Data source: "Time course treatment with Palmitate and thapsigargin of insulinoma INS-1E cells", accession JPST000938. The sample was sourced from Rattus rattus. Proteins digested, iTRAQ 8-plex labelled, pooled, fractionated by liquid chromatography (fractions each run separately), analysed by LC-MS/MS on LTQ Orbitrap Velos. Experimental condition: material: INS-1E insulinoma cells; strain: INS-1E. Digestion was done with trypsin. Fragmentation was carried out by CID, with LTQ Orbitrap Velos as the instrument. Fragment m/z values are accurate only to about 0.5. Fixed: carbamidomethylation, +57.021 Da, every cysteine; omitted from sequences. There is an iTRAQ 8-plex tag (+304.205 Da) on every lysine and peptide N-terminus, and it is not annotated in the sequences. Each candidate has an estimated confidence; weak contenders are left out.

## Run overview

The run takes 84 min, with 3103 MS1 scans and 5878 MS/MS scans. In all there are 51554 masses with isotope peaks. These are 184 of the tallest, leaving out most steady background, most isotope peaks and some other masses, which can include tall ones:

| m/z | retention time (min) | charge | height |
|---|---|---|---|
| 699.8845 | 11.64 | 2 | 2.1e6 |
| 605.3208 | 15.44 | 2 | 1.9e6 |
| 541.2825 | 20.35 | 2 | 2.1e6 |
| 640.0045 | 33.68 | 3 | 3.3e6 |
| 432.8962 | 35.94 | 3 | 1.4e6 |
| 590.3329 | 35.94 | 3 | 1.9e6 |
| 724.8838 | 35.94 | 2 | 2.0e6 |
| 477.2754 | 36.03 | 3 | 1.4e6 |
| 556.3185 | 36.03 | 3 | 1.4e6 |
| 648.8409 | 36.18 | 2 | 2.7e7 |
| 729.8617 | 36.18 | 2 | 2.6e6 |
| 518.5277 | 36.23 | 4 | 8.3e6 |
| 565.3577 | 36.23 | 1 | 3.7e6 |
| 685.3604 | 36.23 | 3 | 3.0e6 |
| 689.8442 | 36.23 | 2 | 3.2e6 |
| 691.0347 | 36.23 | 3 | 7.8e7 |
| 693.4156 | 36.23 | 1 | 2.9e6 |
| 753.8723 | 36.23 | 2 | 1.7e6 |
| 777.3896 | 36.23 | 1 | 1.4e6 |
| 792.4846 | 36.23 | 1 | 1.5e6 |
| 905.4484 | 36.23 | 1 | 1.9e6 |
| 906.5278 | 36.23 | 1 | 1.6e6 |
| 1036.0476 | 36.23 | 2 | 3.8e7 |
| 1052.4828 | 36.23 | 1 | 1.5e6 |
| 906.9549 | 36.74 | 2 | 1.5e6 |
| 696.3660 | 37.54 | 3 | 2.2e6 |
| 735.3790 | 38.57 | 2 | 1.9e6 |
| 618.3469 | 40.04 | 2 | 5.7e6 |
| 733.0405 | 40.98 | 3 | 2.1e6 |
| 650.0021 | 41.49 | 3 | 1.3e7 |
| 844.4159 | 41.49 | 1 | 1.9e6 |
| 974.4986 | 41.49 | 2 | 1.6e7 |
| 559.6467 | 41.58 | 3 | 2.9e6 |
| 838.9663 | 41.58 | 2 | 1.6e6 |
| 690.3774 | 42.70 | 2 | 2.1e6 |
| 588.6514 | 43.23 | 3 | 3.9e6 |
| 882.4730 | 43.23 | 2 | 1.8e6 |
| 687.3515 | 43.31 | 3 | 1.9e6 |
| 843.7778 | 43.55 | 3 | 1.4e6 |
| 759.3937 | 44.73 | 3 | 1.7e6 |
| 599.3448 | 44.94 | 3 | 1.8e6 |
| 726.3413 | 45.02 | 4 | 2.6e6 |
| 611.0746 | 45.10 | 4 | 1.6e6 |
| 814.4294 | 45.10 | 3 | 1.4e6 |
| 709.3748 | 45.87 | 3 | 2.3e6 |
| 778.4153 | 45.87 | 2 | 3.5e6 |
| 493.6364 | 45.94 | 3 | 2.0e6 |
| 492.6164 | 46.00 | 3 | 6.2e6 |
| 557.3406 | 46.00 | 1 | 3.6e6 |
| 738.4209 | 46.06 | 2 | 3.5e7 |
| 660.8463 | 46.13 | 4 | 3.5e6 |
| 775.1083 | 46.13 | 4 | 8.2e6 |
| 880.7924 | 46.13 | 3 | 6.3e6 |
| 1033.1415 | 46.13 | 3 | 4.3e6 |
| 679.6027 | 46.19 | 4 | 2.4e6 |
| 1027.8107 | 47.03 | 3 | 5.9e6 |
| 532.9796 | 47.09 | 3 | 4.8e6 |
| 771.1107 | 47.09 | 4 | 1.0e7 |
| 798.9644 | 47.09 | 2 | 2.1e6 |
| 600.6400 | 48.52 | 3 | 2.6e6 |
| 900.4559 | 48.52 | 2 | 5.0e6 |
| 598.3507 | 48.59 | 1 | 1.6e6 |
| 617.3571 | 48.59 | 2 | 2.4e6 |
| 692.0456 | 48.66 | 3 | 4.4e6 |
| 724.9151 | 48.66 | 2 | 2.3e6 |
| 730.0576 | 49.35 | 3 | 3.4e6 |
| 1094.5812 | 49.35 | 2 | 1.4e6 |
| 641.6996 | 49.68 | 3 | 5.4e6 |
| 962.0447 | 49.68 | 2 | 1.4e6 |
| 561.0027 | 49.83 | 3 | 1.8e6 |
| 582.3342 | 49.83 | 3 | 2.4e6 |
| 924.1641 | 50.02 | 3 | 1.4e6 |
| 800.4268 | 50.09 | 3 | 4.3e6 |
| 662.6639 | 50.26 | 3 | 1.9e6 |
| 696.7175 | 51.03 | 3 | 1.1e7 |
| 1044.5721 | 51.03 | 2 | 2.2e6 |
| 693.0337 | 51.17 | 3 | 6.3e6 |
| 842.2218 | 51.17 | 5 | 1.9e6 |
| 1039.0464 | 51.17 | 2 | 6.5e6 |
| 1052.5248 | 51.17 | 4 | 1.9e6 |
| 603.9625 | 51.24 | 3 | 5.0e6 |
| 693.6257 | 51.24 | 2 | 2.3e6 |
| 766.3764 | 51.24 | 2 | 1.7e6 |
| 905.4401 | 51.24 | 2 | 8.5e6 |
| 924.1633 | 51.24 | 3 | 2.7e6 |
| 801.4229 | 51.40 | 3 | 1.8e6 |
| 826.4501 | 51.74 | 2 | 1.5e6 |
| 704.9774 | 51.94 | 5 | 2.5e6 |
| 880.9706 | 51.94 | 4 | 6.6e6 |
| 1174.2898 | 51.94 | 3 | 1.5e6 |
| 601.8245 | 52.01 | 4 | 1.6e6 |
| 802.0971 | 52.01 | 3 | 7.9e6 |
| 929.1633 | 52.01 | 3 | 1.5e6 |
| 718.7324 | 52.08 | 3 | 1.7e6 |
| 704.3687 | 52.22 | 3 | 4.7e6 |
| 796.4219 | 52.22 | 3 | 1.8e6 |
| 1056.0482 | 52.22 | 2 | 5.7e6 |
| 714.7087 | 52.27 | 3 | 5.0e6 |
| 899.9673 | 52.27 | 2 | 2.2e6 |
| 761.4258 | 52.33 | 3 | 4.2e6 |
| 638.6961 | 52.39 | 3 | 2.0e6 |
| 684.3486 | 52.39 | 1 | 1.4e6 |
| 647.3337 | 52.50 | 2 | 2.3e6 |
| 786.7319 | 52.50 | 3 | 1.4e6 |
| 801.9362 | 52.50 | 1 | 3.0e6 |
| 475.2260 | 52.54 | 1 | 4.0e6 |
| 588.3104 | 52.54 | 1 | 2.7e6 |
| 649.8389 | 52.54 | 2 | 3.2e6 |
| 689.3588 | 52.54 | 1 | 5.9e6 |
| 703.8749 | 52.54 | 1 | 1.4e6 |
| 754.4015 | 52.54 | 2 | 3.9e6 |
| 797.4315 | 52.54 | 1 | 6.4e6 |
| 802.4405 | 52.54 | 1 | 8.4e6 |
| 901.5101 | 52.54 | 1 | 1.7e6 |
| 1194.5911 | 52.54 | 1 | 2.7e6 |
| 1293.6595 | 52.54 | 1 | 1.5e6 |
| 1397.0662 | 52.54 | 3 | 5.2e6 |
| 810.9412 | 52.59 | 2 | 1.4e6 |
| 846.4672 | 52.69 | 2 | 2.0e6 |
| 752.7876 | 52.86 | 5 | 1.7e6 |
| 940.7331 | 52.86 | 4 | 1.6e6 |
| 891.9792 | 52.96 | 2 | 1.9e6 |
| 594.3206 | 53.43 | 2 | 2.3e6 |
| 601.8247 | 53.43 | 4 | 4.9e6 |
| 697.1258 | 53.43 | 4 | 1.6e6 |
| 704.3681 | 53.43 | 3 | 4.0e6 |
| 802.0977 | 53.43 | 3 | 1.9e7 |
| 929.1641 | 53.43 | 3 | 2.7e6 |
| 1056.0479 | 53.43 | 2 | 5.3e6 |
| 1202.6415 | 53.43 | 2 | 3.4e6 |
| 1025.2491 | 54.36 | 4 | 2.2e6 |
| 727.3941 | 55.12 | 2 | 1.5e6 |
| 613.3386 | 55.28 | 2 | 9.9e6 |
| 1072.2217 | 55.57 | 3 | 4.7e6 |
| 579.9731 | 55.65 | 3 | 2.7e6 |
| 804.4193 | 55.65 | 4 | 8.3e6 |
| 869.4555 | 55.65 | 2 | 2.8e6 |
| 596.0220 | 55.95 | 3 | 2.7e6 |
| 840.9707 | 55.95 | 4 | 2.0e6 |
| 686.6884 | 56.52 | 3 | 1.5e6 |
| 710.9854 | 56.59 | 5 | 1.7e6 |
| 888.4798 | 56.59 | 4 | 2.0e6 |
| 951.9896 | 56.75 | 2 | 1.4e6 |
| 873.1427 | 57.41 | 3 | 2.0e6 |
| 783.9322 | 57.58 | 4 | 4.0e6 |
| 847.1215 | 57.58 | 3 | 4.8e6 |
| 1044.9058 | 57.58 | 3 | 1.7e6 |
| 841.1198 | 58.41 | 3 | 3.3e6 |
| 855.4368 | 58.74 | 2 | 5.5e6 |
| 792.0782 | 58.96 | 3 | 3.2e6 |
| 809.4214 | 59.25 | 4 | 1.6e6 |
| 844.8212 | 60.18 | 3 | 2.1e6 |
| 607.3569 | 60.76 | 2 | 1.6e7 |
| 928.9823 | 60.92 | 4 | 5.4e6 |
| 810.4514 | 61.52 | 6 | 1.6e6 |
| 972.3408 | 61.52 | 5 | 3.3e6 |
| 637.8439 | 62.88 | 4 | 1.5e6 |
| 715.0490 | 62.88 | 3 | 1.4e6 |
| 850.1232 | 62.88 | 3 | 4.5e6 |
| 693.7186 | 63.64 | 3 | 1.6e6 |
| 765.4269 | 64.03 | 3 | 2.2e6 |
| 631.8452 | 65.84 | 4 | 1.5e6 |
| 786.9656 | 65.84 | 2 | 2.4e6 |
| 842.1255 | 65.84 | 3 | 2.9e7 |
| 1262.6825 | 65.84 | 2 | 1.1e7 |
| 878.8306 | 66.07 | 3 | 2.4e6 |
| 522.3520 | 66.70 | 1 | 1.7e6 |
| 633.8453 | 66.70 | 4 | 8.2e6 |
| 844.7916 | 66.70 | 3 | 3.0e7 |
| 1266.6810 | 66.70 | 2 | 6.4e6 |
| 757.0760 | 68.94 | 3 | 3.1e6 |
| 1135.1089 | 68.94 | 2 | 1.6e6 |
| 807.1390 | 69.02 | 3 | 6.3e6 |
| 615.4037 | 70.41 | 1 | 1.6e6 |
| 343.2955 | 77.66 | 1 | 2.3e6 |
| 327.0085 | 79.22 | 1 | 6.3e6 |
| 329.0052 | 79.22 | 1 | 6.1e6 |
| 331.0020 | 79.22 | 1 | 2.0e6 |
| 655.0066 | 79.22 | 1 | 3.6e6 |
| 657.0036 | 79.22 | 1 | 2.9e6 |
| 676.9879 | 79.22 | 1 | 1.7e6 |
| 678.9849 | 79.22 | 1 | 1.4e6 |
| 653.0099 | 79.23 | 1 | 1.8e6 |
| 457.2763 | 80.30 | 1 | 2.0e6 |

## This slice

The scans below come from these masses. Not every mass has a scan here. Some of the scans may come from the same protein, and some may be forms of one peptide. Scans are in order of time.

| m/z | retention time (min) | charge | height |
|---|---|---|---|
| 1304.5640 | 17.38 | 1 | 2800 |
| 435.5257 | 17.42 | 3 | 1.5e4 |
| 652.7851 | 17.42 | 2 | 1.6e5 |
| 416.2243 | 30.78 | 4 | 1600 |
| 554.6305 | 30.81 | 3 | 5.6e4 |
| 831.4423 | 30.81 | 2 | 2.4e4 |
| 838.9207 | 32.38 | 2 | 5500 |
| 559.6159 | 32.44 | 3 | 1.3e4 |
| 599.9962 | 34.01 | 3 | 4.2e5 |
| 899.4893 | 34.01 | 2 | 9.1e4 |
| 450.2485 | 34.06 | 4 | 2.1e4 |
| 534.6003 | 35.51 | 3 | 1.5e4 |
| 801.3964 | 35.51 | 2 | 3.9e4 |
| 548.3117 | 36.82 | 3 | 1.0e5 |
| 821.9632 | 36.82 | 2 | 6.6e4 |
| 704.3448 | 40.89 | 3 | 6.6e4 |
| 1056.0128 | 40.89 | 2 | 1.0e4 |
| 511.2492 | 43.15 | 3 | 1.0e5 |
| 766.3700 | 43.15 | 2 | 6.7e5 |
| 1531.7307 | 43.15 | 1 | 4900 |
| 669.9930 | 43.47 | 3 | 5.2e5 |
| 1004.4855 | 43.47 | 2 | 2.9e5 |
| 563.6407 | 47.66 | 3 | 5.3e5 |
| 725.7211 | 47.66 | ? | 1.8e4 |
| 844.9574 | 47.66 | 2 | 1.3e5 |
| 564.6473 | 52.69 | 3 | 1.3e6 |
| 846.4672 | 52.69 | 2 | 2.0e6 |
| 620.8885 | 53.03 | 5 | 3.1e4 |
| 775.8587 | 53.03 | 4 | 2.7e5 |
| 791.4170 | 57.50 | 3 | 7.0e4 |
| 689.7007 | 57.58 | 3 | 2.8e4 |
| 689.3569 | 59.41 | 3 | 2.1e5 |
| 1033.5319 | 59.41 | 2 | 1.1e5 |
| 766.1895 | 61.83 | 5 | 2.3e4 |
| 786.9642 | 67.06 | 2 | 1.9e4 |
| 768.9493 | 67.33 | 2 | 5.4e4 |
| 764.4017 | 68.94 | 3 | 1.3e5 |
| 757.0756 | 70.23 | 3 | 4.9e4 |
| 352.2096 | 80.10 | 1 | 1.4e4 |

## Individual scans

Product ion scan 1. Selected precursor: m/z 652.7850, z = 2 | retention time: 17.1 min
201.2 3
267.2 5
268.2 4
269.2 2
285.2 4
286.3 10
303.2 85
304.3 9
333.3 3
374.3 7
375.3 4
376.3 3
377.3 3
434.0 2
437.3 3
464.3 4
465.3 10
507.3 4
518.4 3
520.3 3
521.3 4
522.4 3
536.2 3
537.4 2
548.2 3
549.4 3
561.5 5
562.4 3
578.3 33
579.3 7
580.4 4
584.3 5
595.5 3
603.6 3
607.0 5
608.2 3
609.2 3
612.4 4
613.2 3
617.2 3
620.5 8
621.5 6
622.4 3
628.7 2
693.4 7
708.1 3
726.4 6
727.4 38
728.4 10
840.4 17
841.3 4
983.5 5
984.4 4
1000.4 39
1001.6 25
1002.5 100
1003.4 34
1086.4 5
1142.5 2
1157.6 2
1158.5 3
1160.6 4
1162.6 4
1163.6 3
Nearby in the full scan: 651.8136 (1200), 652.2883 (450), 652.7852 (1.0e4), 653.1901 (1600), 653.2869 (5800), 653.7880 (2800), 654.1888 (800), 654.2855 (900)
Leading candidate: CFDCDQR
Confidence: 95%
Also possible: -
Protein: Arf-GAP domain and FG repeat-containing protein 1 (Agfg1, Q4KLH5, Rattus norvegicus)
Fragment ions:
303.2	y2 +QR
578.3	y4 +CD
693.4	y5 +D
840.4	y6 +F
465.3	b1 +C
612.4	b2 +F
727.4	b3 +D
1002.5	b5 +CD
285.2	y2-18
286.3	y2-17
437.3	a1
584.3	a2
579.3	y4+i
728.4	b3+i
841.3	y6+i
1003.4	b5+i

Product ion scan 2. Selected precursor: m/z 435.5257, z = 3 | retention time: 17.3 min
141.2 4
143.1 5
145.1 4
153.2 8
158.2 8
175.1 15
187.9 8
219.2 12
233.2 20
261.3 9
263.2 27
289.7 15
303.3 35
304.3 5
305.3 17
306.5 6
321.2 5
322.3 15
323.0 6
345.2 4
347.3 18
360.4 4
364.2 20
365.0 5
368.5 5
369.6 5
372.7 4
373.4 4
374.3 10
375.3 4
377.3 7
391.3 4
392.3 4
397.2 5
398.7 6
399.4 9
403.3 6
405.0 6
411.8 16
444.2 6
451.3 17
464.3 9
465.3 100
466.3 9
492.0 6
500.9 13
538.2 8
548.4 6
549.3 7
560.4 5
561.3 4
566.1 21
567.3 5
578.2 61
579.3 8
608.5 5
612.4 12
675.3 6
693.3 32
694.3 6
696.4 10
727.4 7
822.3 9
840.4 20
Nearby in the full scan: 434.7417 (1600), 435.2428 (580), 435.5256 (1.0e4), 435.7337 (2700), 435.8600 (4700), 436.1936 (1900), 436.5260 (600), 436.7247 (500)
Same neutral mass as scan 1, in a different charge state and at about the same time. The peaks in common include scan 1's b1, b2, b3, y2, y4, y5 and y6.
Leading candidate: CFDCDQR
Confidence: 99%
Also possible: -
Protein: Arf-GAP domain and FG repeat-containing protein 1 (Agfg1, Q4KLH5, Rattus norvegicus)
Fragment ions:
175.1	y1 +R
303.3	y2 +Q
578.2	y4 +CD
289.7	y4^2
693.3	y5 +D
347.3	y5^2
840.4	y6 +F
465.3	b1 +C
233.2	b1^2
612.4	b2 +F
727.4	b3 +D
364.2	b3^2
444.2	b4^2 +C
566.1	b6^2 +DQ
675.3	y5-18
822.3	y6-18
411.8	y6-18^2
466.3	b1+i
579.3	y4+i
694.3	y5+i

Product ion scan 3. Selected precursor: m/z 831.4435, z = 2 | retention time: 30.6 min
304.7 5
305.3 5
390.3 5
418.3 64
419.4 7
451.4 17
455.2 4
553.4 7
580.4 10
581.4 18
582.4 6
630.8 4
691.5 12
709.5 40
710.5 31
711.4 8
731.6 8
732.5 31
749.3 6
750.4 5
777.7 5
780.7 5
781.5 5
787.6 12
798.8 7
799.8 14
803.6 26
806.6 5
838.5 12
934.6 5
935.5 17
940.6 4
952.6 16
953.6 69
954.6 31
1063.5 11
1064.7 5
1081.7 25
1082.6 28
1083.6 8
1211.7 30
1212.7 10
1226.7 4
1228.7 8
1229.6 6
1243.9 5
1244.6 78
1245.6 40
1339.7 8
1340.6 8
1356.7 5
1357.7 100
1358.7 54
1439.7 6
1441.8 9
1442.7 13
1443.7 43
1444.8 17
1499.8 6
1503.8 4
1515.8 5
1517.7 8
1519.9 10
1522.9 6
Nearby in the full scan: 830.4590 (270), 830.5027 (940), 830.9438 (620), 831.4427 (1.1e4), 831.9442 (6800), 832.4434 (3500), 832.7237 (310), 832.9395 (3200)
Leading candidate: IYEQDEEK
Confidence: 99%
Also possible: -
Protein: Glyoxalase domain-containing protein 4 (Glod4, Q5I0D1, Rattus norvegicus)
Fragment ions:
451.4	y1 +K
580.4	y2 +E
709.5	y3 +E
952.6	y5 +QD
1081.7	y6 +E
1244.6	y7 +Y
418.3	b1 +I
581.4	b2 +Y
838.5	b4 +EQ
953.6	b5 +D
1082.6	b6 +E
1211.7	b7 +E
691.5	y3-18
806.6	y4-18
934.6	y5-18
1063.5	y6-18
1226.7	y7-18
390.3	a1
553.4	a2
935.5	b5-18 or y5-17
419.4	b1+i
582.4	b2+i
954.6	b5+i
1083.6	b6+i
1212.7	b7+i
1245.6	y7+i

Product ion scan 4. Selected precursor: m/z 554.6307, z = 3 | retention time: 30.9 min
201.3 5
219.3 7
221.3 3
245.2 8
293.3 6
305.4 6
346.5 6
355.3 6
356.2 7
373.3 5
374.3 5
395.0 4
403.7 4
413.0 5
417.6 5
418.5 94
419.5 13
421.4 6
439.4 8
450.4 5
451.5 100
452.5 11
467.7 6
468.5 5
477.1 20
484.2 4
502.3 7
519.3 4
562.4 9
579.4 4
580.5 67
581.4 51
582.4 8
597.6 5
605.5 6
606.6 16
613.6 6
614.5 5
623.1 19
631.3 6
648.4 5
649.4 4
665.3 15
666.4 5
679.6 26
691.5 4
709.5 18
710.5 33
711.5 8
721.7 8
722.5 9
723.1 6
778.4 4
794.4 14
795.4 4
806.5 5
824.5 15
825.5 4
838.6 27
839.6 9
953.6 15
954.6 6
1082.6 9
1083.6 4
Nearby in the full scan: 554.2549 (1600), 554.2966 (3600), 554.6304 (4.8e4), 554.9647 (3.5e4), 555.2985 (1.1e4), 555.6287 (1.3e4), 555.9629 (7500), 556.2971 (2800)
Same neutral mass as scan 3, in a different charge state and at about the same time. Recurring here: that scan's b1, b4, b5, b6, y1, y2 and y3.
Leading candidate: IYEQDEEK
Confidence: 99%
Also possible: -
Protein: Glyoxalase domain-containing protein 4 (Glod4, Q5I0D1, Rattus norvegicus)
Fragment ions:
451.5	y1 +K
580.5	y2 +E
709.5	y3 +E
824.5	y4 +D
413.0	y4^2
477.1	y5^2 +Q
623.1	y7^2 +YE
418.5	b1 +I
710.5	b3 +YE
838.6	b4 +Q
953.6	b5 +D
1082.6	b6 +E
606.6	b7^2 +E
562.4	y2-18
691.5	y3-18
806.5	y4-18
419.5	b1+i
452.5	y1+i
711.5	b3+i
825.5	y4+i
839.6	b4+i
954.6	b5+i
1083.6	b6+i

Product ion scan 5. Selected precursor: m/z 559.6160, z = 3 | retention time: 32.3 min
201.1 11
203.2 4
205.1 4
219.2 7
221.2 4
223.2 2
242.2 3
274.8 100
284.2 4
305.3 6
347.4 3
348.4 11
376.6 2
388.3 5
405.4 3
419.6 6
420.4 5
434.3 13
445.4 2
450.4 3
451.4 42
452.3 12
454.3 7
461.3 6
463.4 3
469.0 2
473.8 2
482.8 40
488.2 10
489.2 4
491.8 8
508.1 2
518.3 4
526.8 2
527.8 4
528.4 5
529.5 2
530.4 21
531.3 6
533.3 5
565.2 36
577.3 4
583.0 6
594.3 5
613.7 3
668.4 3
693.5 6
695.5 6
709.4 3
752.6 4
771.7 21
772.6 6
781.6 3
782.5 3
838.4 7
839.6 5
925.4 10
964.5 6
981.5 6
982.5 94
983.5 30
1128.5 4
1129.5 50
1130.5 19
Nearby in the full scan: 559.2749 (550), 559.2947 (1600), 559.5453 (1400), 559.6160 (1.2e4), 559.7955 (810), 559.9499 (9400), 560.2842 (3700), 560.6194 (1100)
Leading candidate: ECDESGFPK
Confidence: 99%
Also possible: -
Protein: VPS35 endosomal protein-sorting factor-like (Vps35l, Q5XI83, Rattus norvegicus)
Fragment ions:
451.4	y1 +K
274.8	y2^2 +P
695.5	y3 +F
348.4	y3^2
752.6	y4 +G
434.3	b1 +E
594.3	b2 +C
709.4	b3 +D
838.4	b4 +E
925.4	b5 +S
463.4	b5^2
982.5	b6 +G
491.8	b6^2
1129.5	b7 +F
565.2	b7^2
530.4	y2-18
482.8	b6-18^2
452.3	y1+i
531.3	y2-18+i
983.5	b6+i
1130.5	b7+i

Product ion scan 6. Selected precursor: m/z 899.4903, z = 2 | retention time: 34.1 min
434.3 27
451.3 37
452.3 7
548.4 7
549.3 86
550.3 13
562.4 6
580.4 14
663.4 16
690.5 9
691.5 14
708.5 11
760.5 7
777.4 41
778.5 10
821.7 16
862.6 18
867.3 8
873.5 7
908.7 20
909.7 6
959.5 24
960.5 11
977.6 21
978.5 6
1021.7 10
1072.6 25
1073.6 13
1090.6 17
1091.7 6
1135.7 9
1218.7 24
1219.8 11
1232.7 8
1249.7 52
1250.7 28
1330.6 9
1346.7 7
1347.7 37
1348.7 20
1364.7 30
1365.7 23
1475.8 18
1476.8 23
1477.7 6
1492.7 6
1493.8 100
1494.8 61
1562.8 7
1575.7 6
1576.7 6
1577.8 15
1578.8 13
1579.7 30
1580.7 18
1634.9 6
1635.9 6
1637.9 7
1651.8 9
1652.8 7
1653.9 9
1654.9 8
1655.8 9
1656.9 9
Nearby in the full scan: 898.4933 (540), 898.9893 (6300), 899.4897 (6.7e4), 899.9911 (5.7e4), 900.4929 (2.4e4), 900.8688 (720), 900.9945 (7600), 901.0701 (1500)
Leading candidate: EDNNLSLQEK
Confidence: 99%
Also possible: -
Protein: IQ motif containing GTPase activating protein 1 (Iqgap1, A0A8I6AJK7, Rattus norvegicus)
Fragment ions:
451.3	y1 +K
580.4	y2 +E
708.5	y3 +Q
821.7	y4 +L
908.7	y5 +S
1021.7	y6 +L
1135.7	y7 +N
1249.7	y8 +N
1364.7	y9 +D
434.3	b1 +E
549.3	b2 +D
663.4	b3 +N
777.4	b4 +N
977.6	b6 +LS
1090.6	b7 +L
1218.7	b8 +Q
1347.7	b9 +E
562.4	y2-18
690.5	y3-18
691.5	y3-17
1232.7	y8-17
1346.7	y9-18
760.5	b4-17
873.5	b5-17
959.5	b6-18
1072.6	b7-18
1330.6	b9-17
452.3	y1+i
550.3	b2+i
778.5	b4+i
909.7	y5+i
978.5	b6+i
1091.7	b7+i
1219.8	b8+i
1250.7	y8+i
1348.7	b9+i
1365.7	y9+i

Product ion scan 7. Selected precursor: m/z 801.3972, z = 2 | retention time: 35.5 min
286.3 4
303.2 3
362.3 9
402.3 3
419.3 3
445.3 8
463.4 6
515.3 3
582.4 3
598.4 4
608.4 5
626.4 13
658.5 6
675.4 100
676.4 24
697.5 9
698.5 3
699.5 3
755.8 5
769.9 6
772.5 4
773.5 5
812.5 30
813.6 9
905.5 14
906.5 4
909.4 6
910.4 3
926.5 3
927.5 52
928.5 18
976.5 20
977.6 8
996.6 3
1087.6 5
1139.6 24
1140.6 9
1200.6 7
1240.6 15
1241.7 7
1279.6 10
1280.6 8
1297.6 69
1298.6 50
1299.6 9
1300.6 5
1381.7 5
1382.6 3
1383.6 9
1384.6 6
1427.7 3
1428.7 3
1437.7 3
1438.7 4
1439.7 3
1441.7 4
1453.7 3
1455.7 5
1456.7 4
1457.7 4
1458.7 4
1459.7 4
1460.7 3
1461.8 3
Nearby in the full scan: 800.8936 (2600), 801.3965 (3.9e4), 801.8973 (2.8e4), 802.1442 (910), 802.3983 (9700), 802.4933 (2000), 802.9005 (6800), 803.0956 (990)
Leading candidate: GTYADDCLVQR
Confidence: 99%
Also possible: -
Protein: rRNA-processing protein FCF1 homolog (Fcf1, F7F7L4, Rattus norvegicus)
Fragment ions:
303.2	y2 +QR
402.3	y3 +V
515.3	y4 +L
675.4	y5 +C
905.5	y7 +DD
976.5	y8 +A
1139.6	y9 +Y
1240.6	y10 +T
362.3	b1 +G
463.4	b2 +T
626.4	b3 +Y
697.5	b4 +A
812.5	b5 +D
927.5	b6 +D
1087.6	b7 +C
1200.6	b8 +L
1427.7	b10 +VQ
658.5	y5-17
772.5	y6-18
773.5	y6-17
445.3	b2-18
608.4	b3-18
909.4	b6-18
598.4	a3
676.4	y5+i
698.5	b4+i
813.6	b5+i
906.5	y7+i
910.4	b6-18+i
928.5	b6+i
977.6	y8+i
1140.6	y9+i
1241.7	y10+i
1428.7	b10+i

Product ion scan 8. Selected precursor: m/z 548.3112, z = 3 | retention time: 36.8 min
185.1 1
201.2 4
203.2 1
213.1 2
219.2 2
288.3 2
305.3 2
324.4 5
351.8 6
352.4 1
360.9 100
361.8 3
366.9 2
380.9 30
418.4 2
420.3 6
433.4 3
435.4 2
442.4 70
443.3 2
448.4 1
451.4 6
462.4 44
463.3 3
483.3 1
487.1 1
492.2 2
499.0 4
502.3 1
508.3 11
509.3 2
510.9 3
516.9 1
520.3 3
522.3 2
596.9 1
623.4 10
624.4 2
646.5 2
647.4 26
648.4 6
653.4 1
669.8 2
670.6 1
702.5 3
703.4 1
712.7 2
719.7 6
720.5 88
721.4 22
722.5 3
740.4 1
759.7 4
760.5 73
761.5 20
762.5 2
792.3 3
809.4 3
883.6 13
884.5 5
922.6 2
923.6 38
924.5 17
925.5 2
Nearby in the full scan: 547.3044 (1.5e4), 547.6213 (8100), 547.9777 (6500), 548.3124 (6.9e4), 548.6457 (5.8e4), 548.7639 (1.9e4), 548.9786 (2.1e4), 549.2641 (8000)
Leading candidate: DQVIYPDGK
Confidence: 99%
Also possible: -
Protein: ATP-binding cassette sub-family D member 3 (Abcd3, P16970, Rattus norvegicus)
Fragment ions:
451.4	y1 +K
508.3	y2 +G
623.4	y3 +D
720.5	y4 +P
360.9	y4^2
883.6	y5 +Y
442.4	y5^2
499.0	y6^2 +I
420.3	b1 +D
647.4	b3 +QV
760.5	b4 +I
380.9	b4^2
923.6	b5 +Y
462.4	b5^2
510.9	b6^2 +P
702.5	y4-18
520.3	a2
509.3	y2+i
624.4	y3+i
648.4	b3+i
703.4	y4-18+i
721.4	y4+i
761.5	b4+i
884.5	y5+i
924.5	b5+i

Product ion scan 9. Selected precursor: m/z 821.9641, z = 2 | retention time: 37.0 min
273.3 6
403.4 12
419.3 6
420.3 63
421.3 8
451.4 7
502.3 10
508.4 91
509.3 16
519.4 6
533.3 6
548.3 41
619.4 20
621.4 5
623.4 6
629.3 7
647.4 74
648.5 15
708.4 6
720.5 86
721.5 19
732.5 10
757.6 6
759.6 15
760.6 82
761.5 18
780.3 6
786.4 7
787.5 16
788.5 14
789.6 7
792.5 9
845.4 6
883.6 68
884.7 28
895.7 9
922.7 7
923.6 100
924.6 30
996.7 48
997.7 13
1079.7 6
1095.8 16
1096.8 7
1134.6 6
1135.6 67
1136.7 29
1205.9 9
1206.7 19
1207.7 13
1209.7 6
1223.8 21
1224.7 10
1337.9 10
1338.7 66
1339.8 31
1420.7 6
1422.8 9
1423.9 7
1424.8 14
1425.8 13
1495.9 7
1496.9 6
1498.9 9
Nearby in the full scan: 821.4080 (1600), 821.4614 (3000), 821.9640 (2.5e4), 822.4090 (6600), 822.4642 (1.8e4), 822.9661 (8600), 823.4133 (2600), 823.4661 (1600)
Same neutral mass as scan 8, at another charge and at about the same time. Recurring here: that scan's b3, b4, b5, y1, y2, y3, y4 and y5.
Leading candidate: DQVIYPDGK
Confidence: 99%
Also possible: -
Protein: ATP-binding cassette sub-family D member 3 (Abcd3, P16970, Rattus norvegicus)
Fragment ions:
451.4	y1 +K
508.4	y2 +G
623.4	y3 +D
720.5	y4 +P
883.6	y5 +Y
996.7	y6 +I
1095.8	y7 +V
1223.8	y8 +Q
420.3	b1 +D
548.3	b2 +Q
647.4	b3 +V
760.6	b4 +I
923.6	b5 +Y
1135.6	b7 +PD
1206.7	y8-17
629.3	b3-18
619.4	a3
732.5	a4
421.3	b1+i
509.3	y2+i
648.5	b3+i
721.5	y4+i
761.5	b4+i
884.7	y5+i
924.6	b5+i
997.7	y6+i
1096.8	y7+i
1136.7	b7+i
1207.7	y8-17+i
1224.7	y8+i

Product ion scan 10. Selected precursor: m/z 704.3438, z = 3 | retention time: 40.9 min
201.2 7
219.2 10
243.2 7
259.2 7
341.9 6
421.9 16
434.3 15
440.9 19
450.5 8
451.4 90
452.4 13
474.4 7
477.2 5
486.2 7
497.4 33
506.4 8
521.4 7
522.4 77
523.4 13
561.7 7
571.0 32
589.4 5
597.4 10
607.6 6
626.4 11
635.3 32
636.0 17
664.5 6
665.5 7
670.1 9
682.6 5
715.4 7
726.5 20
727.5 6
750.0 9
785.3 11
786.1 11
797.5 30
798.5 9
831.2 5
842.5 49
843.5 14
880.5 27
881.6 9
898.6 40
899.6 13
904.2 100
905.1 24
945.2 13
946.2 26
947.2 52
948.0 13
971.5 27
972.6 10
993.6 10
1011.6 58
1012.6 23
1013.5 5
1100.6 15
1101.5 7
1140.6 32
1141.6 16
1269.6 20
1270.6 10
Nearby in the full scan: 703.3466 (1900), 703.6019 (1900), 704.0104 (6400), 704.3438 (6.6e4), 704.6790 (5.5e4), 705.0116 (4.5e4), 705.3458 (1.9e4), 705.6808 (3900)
Leading candidate: EYEATLEECCAK
Confidence: 99%
Also possible: -
Protein: Albumin (ALB, P02769, Bos taurus), a common contaminant
Fragment ions:
451.4	y1 +K
522.4	y2 +A
682.6	y3 +C
341.9	y3^2
842.5	y4 +C
421.9	y4^2
971.5	y5 +E
1100.6	y6 +E
607.6	y7^2 +L
434.3	b1 +E
597.4	b2 +Y
726.5	b3 +E
797.5	b4 +A
898.6	b5 +T
1011.6	b6 +L
506.4	b6^2
1140.6	b7 +E
571.0	b7^2
1269.6	b8 +E
635.3	b8^2
715.4	b9^2 +C
664.5	y3-18
665.5	y3-17
880.5	b5-18
993.6	b6-18
497.4	b6-18^2
626.4	b8-18^2
452.4	y1+i
523.4	y2+i
727.5	b3+i
798.5	b4+i
843.5	y4+i
881.6	b5-18+i
899.6	b5+i
972.6	y5+i
1012.6	b6+i
1101.5	y6+i
1141.6	b7+i
1270.6	b8+i

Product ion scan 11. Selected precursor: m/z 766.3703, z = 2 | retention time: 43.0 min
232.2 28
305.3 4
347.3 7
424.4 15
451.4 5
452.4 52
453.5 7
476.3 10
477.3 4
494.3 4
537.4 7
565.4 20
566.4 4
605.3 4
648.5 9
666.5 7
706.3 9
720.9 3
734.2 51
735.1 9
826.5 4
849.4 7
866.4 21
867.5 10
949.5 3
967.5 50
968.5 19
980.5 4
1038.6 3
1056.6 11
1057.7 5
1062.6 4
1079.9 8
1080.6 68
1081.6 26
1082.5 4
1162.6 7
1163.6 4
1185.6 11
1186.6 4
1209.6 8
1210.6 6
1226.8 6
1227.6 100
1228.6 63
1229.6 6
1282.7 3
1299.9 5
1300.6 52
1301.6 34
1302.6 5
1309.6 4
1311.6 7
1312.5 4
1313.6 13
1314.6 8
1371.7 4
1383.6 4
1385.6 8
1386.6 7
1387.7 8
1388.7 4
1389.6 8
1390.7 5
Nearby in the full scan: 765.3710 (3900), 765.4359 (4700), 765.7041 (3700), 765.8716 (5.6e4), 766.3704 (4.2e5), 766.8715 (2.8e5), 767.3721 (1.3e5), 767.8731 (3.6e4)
Leading candidate: FLTCTEEDGR
Confidence: 99%
Also possible: -
Protein: Phytanoyl-CoA hydroxylase-interacting protein-like (Phyhipl, Q6AYN4, Rattus norvegicus)
Fragment ions:
232.2	y2 +GR
347.3	y3 +D
476.3	y4 +E
605.3	y5 +E
706.3	y6 +T
866.4	y7 +C
967.5	y8 +T
1080.6	y9 +L
452.4	b1 +F
565.4	b2 +L
666.5	b3 +T
826.5	b4 +C
1056.6	b6 +TE
1185.6	b7 +E
1300.6	b8 +D
849.4	y7-17
949.5	y8-18
1062.6	y9-18
648.5	b3-18
1038.6	b6-18
1282.7	b8-18
424.4	a1
537.4	a2
453.5	b1+i
477.3	y4+i
566.4	b2+i
867.5	y7+i
968.5	y8+i
1057.7	b6+i
1081.6	y9+i
1186.6	b7+i
1301.6	b8+i

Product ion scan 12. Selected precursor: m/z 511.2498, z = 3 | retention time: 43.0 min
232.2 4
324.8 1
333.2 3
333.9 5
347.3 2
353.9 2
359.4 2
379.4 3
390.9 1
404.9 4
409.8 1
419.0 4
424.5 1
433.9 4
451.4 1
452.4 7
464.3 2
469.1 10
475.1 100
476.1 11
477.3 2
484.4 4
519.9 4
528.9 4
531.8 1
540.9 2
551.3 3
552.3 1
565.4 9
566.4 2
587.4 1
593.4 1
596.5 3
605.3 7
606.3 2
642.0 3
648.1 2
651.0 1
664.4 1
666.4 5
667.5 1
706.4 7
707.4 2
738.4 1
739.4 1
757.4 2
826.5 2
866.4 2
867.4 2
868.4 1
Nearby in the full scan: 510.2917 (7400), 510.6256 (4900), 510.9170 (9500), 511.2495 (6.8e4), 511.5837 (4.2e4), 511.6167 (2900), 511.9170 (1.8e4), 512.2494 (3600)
The same neutral mass as scan 11, at another charge and at about the same time. Shared peaks include that scan's b1, b2, b3, y2, y3, y5, y6 and y7.
Leading candidate: FLTCTEEDGR
Confidence: 99%
Also possible: -
Protein: Phytanoyl-CoA hydroxylase-interacting protein-like (Phyhipl, Q6AYN4, Rattus norvegicus)
Fragment ions:
232.2	y2 +GR
347.3	y3 +D
605.3	y5 +EE
706.4	y6 +T
866.4	y7 +C
433.9	y7^2
484.4	y8^2 +T
452.4	b1 +F
565.4	b2 +L
666.4	b3 +T
528.9	b6^2 +CTE
475.1	y8-18^2
519.9	b6-18^2
642.0	b8-18^2
566.4	b2+i
606.3	y5+i
667.5	b3+i
707.4	y6+i

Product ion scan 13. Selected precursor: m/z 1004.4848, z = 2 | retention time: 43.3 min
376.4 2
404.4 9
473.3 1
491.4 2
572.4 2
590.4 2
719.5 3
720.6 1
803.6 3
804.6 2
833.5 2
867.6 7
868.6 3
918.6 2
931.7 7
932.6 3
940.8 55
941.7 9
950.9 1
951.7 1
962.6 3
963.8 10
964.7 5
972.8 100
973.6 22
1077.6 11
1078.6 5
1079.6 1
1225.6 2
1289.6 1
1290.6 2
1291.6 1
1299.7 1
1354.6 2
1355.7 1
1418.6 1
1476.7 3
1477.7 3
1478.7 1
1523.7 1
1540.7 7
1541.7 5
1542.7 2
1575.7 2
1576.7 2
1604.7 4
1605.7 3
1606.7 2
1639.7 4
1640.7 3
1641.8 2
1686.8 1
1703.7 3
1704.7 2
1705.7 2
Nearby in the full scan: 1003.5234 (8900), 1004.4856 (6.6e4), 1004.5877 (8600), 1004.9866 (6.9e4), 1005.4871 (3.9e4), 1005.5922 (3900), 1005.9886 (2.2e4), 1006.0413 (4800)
Leading candidate: VSVENEDSYM(+15.99)LVM(+15.99)R
Confidence: 90%
Also possible: -
Protein: Phosphatidylinositol 5-phosphate 4-kinase type-2 gamma (Pip4k2c, O88370, Rattus norvegicus)
Fragment ions:
931.7	y7
1604.7	y13
404.4	b1 +V
491.4	b2 +S
590.4	b3 +V
719.5	b4 +E
833.5	b5 +N
962.6	b6 +E
1077.6	b7 +D
473.3	b2-18
572.4	b3-18
376.4	a1
720.6	b4+i
932.6	y7+i
1078.6	b7+i
1605.7	y13+i

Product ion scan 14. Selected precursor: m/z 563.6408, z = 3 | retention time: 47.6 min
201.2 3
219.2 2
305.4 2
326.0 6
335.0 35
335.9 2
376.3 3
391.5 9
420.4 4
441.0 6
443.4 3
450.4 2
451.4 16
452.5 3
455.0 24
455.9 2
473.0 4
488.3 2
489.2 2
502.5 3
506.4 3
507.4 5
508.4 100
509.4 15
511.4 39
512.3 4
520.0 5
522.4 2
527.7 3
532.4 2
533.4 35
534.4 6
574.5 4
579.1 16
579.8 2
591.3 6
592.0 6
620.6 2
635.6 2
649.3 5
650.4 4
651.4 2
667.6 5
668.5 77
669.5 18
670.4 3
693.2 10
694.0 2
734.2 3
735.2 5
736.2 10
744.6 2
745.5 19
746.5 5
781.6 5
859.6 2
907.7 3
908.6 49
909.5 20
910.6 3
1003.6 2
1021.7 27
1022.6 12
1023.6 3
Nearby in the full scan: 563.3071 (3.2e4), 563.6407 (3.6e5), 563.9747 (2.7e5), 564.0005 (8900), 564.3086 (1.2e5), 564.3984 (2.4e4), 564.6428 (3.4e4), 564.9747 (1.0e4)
Leading candidate: DIPDYLCGK
Confidence: 99%
Also possible: -
Protein: E3 ubiquitin-protein ligase CHIP (Stub1, A6HD62, Rattus norvegicus)
Fragment ions:
451.4	y1 +K
508.4	y2 +G
668.5	y3 +C
335.0	y3^2
781.6	y4 +L
391.5	y4^2
473.0	y5^2 +Y
579.1	y7^2 +PD
635.6	y8^2 +I
420.4	b1 +D
533.4	b2 +I
745.5	b4 +PD
908.6	b5 +Y
455.0	b5^2
1021.7	b6 +L
511.4	b6^2
502.5	b6-18^2
452.5	y1+i
509.4	y2+i
534.4	b2+i
669.5	y3+i
746.5	b4+i
909.5	b5+i
1022.6	b6+i

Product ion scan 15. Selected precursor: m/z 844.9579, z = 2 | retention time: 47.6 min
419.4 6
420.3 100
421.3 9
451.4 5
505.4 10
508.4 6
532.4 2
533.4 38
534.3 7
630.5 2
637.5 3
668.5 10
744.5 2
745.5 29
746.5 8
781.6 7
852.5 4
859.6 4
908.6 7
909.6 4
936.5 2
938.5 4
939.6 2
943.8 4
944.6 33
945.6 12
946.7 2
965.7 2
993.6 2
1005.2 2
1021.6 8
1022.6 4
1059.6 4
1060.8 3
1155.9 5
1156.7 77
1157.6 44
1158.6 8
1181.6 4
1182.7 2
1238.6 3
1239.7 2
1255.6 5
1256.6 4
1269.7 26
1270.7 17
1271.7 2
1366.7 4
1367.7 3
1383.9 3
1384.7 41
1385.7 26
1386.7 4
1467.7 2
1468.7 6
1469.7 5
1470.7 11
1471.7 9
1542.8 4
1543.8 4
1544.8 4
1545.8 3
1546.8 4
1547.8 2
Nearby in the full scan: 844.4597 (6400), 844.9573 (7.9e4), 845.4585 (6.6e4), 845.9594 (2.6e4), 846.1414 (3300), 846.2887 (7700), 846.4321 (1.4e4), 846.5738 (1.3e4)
Same neutral mass as scan 14, in a different charge state and at about the same time. Recurring here: that scan's b2, b4, b5, b6, y1, y2, y3 and y4.
Leading candidate: DIPDYLCGK
Confidence: 99%
Also possible: -
Protein: E3 ubiquitin-protein ligase CHIP (Stub1, A6HD62, Rattus norvegicus)
Fragment ions:
451.4	y1 +K
508.4	y2 +G
668.5	y3 +C
781.6	y4 +L
944.6	y5 +Y
1059.6	y6 +D
1156.7	y7 +P
1269.7	y8 +I
420.3	b1 +D
533.4	b2 +I
630.5	b3 +P
745.5	b4 +D
908.6	b5 +Y
1021.6	b6 +L
1181.6	b7 +C
1238.6	b8 +G
505.4	a2
993.6	a6
421.3	b1+i
534.3	b2+i
746.5	b4+i
909.6	b5+i
945.6	y5+i
1022.6	b6+i
1060.8	y6+i
1157.6	y7+i
1182.7	b7+i
1239.7	b8+i
1270.7	y8+i

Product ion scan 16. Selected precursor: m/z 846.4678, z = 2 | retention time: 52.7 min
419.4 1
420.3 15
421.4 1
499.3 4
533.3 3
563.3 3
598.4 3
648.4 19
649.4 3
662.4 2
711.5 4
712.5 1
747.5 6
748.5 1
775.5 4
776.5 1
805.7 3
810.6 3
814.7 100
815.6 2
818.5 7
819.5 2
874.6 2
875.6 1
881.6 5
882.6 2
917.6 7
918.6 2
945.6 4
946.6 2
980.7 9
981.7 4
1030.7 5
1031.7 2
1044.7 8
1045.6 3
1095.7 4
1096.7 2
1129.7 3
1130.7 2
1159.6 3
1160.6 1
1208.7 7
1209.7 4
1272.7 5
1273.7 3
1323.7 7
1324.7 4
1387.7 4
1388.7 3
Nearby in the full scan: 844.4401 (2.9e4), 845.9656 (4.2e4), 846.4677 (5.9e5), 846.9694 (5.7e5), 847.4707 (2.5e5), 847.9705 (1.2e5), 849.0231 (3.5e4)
Leading candidate: DLDVAVLVGSM(+15.99)PR
Confidence: 99%
Also possible: -
Protein: Malate dehydrogenase, cytoplasmic (Mdh1, O88989, Rattus norvegicus)
Fragment ions:
419.4	y3 +M(+15.99)PR
563.3	y5 +GS
662.4	y6 +V
775.5	y7 +L
945.6	y9 +AV
1044.7	y10 +V
1159.6	y11 +D
1272.7	y12 +L
420.3	b1 +D
533.3	b2 +L
648.4	b3 +D
747.5	b4 +V
818.5	b5 +A
917.6	b6 +V
1030.7	b7 +L
1129.7	b8 +V
421.4	b1+i
649.4	b3+i
748.5	b4+i
776.5	y7+i
819.5	b5+i
918.6	b6+i
946.6	y9+i
1031.7	b7+i
1045.6	y10+i
1130.7	b8+i
1160.6	y11+i

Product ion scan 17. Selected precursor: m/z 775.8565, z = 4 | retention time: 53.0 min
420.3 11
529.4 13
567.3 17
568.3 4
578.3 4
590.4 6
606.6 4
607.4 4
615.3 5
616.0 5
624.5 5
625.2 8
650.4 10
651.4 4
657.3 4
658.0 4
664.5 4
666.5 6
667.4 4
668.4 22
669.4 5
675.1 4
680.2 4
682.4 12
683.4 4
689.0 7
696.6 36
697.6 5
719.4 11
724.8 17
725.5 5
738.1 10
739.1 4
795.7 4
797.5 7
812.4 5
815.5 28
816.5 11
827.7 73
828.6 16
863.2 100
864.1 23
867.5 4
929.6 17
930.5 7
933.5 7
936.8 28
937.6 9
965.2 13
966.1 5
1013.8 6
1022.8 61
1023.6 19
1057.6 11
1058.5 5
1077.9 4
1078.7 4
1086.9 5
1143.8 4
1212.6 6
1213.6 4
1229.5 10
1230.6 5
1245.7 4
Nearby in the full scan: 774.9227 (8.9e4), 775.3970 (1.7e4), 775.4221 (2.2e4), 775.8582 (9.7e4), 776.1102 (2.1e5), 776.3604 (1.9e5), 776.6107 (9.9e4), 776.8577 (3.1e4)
Leading candidate: DFTFNQDGFADFPDM(+15.99)VHELHQGGR
Confidence: 99%
Also possible: -
Protein: Lysosomal alpha-glucosidase (Gaa, Q6P7A9, Rattus norvegicus)
Fragment ions:
933.5	y8
696.6	y12^2
827.7	y14^2 +DF
863.2	y15^2 +A
936.8	y16^2 +F
965.2	y17^2 +G
1022.8	y18^2 +D
682.4	y18^3
1143.8	y20^2 +NQ
420.3	b1 +D
567.3	b2 +F
668.4	b3 +T
815.5	b4 +F
929.6	b5 +N
1057.6	b6 +Q
529.4	b6^2
1229.5	b8 +DG
797.5	b4-18
1212.6	b8-17
650.4	b3-18 or y6-17
568.3	b2+i
669.4	b3+i
816.5	b4+i
930.5	b5+i
1058.5	b6+i
1213.6	b8-17+i
1230.6	b8+i

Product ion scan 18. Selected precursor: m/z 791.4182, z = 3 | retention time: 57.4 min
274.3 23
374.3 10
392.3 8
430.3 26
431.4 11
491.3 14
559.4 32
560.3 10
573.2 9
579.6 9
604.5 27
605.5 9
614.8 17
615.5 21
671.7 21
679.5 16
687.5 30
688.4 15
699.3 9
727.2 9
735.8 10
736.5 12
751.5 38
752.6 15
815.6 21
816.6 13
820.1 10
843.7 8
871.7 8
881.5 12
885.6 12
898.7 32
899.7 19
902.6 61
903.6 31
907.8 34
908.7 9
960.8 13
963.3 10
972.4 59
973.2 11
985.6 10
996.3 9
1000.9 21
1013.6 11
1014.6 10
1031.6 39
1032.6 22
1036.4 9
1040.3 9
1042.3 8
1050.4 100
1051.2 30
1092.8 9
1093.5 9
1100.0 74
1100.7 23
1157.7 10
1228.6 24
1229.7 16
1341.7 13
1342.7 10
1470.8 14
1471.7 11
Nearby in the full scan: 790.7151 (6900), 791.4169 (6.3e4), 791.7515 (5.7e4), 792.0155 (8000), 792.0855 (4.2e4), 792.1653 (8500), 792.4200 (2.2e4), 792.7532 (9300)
Leading candidate: SVLFFSGDALESQQEGVVR
Confidence: 99%
Also possible: -
Protein: Nucleosome assembly protein 1-like 2 (Nap1l2, A6IUY6, Rattus norvegicus)
Fragment ions:
274.3	y2 +VR
430.3	y4 +GV
559.4	y5 +E
687.5	y6 +Q
815.6	y7 +Q
902.6	y8 +S
1031.6	y9 +E
573.2	y10^2 +L
392.3	b1 +S
491.3	b2 +V
604.5	b3 +L
751.5	b4 +F
898.7	b5 +F
985.6	b6 +S
1157.7	b8 +GD
579.6	b8^2
1228.6	b9 +A
614.8	b9^2
1341.7	b10 +L
671.7	b10^2
1470.8	b11 +E
843.7	b13^2 +SQ
907.8	b14^2 +Q
972.4	b15^2 +E
1000.9	b16^2 +G
1050.4	b17^2 +V
1100.0	b18^2 +V
1013.6	y9-18
727.2	b11-18^2
963.3	b15-18^2
560.3	y5+i
605.5	b3+i
688.4	y6+i
752.6	b4+i
816.6	y7+i
899.7	b5+i
903.6	y8+i
1032.6	y9+i
1229.7	b9+i
1342.7	b10+i
1471.7	b11+i

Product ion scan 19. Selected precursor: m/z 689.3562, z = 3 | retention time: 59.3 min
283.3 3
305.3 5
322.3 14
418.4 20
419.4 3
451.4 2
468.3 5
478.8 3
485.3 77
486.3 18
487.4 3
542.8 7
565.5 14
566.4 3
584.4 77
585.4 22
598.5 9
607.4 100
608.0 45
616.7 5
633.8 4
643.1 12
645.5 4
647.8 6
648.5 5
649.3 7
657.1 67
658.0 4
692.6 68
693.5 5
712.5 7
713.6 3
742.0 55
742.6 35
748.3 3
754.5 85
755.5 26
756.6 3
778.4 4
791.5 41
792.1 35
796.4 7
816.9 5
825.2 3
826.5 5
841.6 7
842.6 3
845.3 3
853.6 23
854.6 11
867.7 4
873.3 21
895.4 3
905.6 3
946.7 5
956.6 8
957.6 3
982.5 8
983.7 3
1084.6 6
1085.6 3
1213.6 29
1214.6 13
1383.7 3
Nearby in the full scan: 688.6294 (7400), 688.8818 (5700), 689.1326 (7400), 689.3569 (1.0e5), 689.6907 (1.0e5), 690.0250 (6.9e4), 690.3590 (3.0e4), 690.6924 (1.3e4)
Leading candidate: LFM(+15.99)EDQEVAVVYFR
Confidence: 99%
Also possible: -
Protein: Glutathione synthetase (Gss, P46413, Rattus norvegicus)
Fragment ions:
322.3	y2 +FR
485.3	y3 +Y
584.4	y4 +V
754.5	y6 +AV
853.6	y7 +V
982.5	y8 +E
418.4	b1 +L
565.5	b2 +F
712.5	b3 +M(+15.99)
841.6	b4 +E
956.6	b5 +D
1084.6	b6 +Q
1213.6	b7 +E
607.4	b7^2
657.1	b8^2 +V
1383.7	b9 +A
692.6	b9^2
742.0	b10^2 +V
791.5	b11^2 +V
873.3	b12^2 +Y
946.7	b13^2 +F
305.3	y2-17
468.3	y3-17
598.5	b7-18^2
419.4	b1+i
486.3	y3+i
585.4	y4+i
713.6	b3+i
755.5	y6+i
842.6	b4+i
854.6	y7+i
957.6	b5+i
983.7	y8+i
1085.6	b6+i
1214.6	b7+i

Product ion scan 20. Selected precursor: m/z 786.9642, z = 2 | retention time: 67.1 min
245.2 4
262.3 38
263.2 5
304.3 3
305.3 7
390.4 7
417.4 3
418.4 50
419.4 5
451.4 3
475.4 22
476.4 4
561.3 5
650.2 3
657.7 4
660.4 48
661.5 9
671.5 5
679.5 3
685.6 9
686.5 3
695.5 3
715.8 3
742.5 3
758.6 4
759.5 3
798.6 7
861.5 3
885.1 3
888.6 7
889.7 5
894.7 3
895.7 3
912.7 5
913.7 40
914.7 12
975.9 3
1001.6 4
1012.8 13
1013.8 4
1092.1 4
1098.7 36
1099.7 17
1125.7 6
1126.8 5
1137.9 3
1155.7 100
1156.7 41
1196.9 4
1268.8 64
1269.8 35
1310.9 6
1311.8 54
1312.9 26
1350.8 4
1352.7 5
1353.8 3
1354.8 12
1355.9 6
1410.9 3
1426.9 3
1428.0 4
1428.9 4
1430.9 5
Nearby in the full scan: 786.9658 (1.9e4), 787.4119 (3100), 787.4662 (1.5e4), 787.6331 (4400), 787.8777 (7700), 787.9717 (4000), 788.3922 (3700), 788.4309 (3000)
Leading candidate: LGPLLDVLADSR
Confidence: 99%
Also possible: -
Protein: Mannosyl-oligosaccharide glucosidase (Mogs, O88941, Rattus norvegicus)
Fragment ions:
262.3	y2 +SR
561.3	y5 +LAD
660.4	y6 +V
888.6	y8 +LD
1001.6	y9 +L
1098.7	y10 +P
1155.7	y11 +G
418.4	b1 +L
475.4	b2 +G
685.6	b4 +PL
798.6	b5 +L
913.7	b6 +D
1012.8	b7 +V
1125.7	b8 +L
1196.9	b9 +A
1311.8	b10 +D
245.2	y2-17
895.7	b6-18
390.4	a1
657.7	a4
419.4	b1+i
476.4	b2+i
661.5	y6+i
686.5	b4+i
889.7	y8+i
914.7	b6+i
1013.8	b7+i
1099.7	y10+i
1156.7	y11+i
1312.9	b10+i

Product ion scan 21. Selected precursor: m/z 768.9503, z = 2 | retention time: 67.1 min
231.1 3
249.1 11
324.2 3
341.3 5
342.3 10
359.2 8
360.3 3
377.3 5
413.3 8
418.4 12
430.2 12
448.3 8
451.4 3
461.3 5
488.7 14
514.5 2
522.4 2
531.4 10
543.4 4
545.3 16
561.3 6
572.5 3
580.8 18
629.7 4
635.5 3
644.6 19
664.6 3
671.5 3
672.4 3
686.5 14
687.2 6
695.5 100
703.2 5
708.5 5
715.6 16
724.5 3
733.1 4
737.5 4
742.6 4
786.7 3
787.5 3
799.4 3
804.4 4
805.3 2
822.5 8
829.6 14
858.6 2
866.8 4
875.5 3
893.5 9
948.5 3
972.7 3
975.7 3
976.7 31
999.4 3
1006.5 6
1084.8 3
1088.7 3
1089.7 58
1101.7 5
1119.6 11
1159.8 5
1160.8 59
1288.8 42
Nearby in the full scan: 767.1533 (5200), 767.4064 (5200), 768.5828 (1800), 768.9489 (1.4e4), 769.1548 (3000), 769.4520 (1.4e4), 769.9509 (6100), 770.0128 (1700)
Leading candidate: ILLANFLAQTE
Confidence: 99%
Also possible: -
Protein: Glucose-6-phosphate isomerase (Gpi, Q6P6V0, Rattus norvegicus)
Fragment ions:
249.1	y2 +TE
377.3	y3 +Q
448.3	y4 +A
561.3	y5 +L
708.5	y6 +F
822.5	y7 +N
893.5	y8 +A
1006.5	y9 +L
1119.6	y10 +L
418.4	b1 +I
531.4	b2 +L
644.6	b3 +L
715.6	b4 +A
829.6	b5 +N
976.7	b6 +F
1089.7	b7 +L
1160.8	b8 +A
1288.8	b9 +Q
231.1	y2-18
359.2	y3-18
430.2	y4-18
543.4	y5-18
804.4	y7-18
875.5	y8-18
1101.7	y10-18
805.3	y7-18+i

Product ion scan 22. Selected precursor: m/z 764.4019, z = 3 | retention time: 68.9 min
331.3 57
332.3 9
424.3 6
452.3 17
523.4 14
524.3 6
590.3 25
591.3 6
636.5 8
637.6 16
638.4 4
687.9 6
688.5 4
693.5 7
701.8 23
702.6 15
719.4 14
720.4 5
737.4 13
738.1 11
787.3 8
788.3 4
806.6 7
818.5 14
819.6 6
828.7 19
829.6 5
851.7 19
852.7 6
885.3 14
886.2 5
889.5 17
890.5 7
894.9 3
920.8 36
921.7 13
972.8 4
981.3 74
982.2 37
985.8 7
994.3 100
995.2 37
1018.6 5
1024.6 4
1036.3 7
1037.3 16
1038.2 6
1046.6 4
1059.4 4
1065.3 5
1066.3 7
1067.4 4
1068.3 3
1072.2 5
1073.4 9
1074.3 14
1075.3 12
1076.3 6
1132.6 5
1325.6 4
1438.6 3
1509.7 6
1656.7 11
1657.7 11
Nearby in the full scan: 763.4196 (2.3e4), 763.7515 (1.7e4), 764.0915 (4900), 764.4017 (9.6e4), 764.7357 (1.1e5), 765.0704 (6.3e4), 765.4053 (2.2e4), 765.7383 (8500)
Leading candidate: unassigned

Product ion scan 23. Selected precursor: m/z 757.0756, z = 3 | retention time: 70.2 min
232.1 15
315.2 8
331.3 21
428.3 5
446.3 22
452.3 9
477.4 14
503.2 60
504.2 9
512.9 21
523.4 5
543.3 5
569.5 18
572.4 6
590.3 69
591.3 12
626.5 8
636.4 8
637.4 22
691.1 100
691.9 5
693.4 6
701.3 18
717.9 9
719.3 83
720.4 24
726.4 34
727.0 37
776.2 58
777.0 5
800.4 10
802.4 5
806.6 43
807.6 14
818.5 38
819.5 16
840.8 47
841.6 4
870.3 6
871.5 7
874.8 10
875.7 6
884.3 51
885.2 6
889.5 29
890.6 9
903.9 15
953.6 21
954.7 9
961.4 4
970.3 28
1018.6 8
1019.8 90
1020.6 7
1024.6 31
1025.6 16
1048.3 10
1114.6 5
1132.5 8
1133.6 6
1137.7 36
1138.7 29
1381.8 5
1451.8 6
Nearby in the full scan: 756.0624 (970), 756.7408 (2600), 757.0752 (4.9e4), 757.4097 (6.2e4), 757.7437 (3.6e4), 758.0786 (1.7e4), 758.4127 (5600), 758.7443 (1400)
Leading candidate: FALGIFAINEAVESGDVGR
Confidence: 99%
Also possible: -
Protein: IQ motif containing GTPase activating protein 1 (Iqgap1, A0A8I6AJK7, Rattus norvegicus)
Fragment ions:
232.1	y2 +GR
331.3	y3 +V
446.3	y4 +D
503.2	y5 +G
590.3	y6 +S
719.3	y7 +E
818.5	y8 +V
889.5	y9 +A
1018.6	y10 +E
1132.5	y11 +N
452.3	b1 +F
523.4	b2 +A
636.4	b3 +L
693.4	b4 +G
806.6	b5 +I
953.6	b6 +F
477.4	b6^2
1024.6	b7 +A
512.9	b7^2
1137.7	b8 +I
569.5	b8^2
626.5	b9^2 +N
691.1	b10^2 +E
1451.8	b11 +A
726.4	b11^2
776.2	b12^2 +V
840.8	b13^2 +E
884.3	b14^2 +S
970.3	b16^2 +GD
1019.8	b17^2 +V
1048.3	b18^2 +G
428.3	y4-18
572.4	y6-18
701.3	y7-18
800.4	y8-18
871.5	y9-18
1114.6	y11-18
504.2	y5+i
591.3	y6+i
720.4	y7+i
807.6	b5+i
819.5	y8+i
890.6	y9+i
954.7	b6+i
1025.6	b7+i
1133.6	y11+i
1138.7	b8+i

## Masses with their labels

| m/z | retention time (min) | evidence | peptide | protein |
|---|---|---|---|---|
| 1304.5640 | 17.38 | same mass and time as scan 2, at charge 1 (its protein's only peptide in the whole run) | CFDCDQR | Agfg1 (rests on one peptide) |
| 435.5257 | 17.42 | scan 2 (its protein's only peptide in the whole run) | CFDCDQR | Agfg1 (rests on one peptide) |
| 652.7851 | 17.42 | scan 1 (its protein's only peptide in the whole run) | CFDCDQR | Agfg1 (rests on one peptide) |
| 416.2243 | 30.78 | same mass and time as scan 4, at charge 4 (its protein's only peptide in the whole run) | IYEQDEEK | Glod4 (rests on one peptide) |
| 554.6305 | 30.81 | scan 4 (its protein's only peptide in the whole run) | IYEQDEEK | Glod4 (rests on one peptide) |
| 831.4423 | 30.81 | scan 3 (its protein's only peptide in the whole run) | IYEQDEEK | Glod4 (rests on one peptide) |
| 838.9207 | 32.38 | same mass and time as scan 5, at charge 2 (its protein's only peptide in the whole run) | ECDESGFPK | Vps35l (rests on one peptide) |
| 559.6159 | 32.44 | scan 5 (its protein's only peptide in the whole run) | ECDESGFPK | Vps35l (rests on one peptide) |
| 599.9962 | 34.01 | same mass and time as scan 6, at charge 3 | EDNNLSLQEK | Iqgap1 |
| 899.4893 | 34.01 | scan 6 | EDNNLSLQEK | Iqgap1 |
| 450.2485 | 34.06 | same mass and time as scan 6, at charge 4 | EDNNLSLQEK | Iqgap1 |
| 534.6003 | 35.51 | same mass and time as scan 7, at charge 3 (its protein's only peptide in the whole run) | GTYADDCLVQR | Fcf1 (rests on one peptide) |
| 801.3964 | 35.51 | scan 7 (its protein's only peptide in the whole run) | GTYADDCLVQR | Fcf1 (rests on one peptide) |
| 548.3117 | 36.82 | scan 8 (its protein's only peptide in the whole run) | DQVIYPDGK | Abcd3 (rests on one peptide) |
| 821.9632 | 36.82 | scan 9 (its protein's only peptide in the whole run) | DQVIYPDGK | Abcd3 (rests on one peptide) |
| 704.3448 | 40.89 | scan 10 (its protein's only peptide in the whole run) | EYEATLEECCAK | ALB of Bos taurus, a contaminant (rests on one peptide) |
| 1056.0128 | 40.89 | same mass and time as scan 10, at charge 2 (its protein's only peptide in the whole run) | EYEATLEECCAK | ALB of Bos taurus, a contaminant (rests on one peptide) |
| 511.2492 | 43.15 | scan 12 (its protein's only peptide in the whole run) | FLTCTEEDGR | Phyhipl (rests on one peptide) |
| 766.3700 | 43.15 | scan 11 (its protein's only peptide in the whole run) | FLTCTEEDGR | Phyhipl (rests on one peptide) |
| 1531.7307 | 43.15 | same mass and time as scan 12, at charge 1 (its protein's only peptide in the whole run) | FLTCTEEDGR | Phyhipl (rests on one peptide) |
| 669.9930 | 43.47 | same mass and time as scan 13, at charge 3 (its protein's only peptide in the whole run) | VSVENEDSYM(+15.99)LVM(+15.99)R | Pip4k2c (rests on one peptide) |
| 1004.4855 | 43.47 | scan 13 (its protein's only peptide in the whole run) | VSVENEDSYM(+15.99)LVM(+15.99)R | Pip4k2c (rests on one peptide) |
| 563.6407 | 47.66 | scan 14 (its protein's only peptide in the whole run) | DIPDYLCGK | Stub1 (rests on one peptide) |
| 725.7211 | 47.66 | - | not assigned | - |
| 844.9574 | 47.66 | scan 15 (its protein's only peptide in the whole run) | DIPDYLCGK | Stub1 (rests on one peptide) |
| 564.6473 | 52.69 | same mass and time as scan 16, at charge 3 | DLDVAVLVGSM(+15.99)PR | Mdh1 |
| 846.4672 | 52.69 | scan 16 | DLDVAVLVGSM(+15.99)PR | Mdh1 |
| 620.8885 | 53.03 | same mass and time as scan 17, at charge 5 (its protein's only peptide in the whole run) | DFTFNQDGFADFPDM(+15.99)VHELHQGGR | Gaa (rests on one peptide) |
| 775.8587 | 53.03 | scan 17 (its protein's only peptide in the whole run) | DFTFNQDGFADFPDM(+15.99)VHELHQGGR | Gaa (rests on one peptide) |
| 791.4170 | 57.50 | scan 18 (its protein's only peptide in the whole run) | SVLFFSGDALESQQEGVVR | Nap1l2 (rests on one peptide) |
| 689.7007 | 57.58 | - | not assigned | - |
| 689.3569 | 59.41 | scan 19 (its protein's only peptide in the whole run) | LFM(+15.99)EDQEVAVVYFR | Gss (rests on one peptide) |
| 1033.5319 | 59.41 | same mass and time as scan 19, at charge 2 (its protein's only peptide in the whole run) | LFM(+15.99)EDQEVAVVYFR | Gss (rests on one peptide) |
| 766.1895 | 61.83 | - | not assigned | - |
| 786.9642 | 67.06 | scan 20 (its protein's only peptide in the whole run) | LGPLLDVLADSR | Mogs (rests on one peptide) |
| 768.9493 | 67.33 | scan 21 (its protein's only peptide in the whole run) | ILLANFLAQTE | Gpi (rests on one peptide) |
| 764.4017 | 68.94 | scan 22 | not assigned | - |
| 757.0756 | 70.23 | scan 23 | FALGIFAINEAVESGDVGR | Iqgap1 |
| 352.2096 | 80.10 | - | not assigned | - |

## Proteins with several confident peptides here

- Scans 6 and 23: 2 peptides of IQ motif containing GTPase activating protein 1 (Iqgap1, A0A8I6AJK7, Rattus norvegicus). These scans cover residues 742-760 and 1565-1574 of its 1776 residues.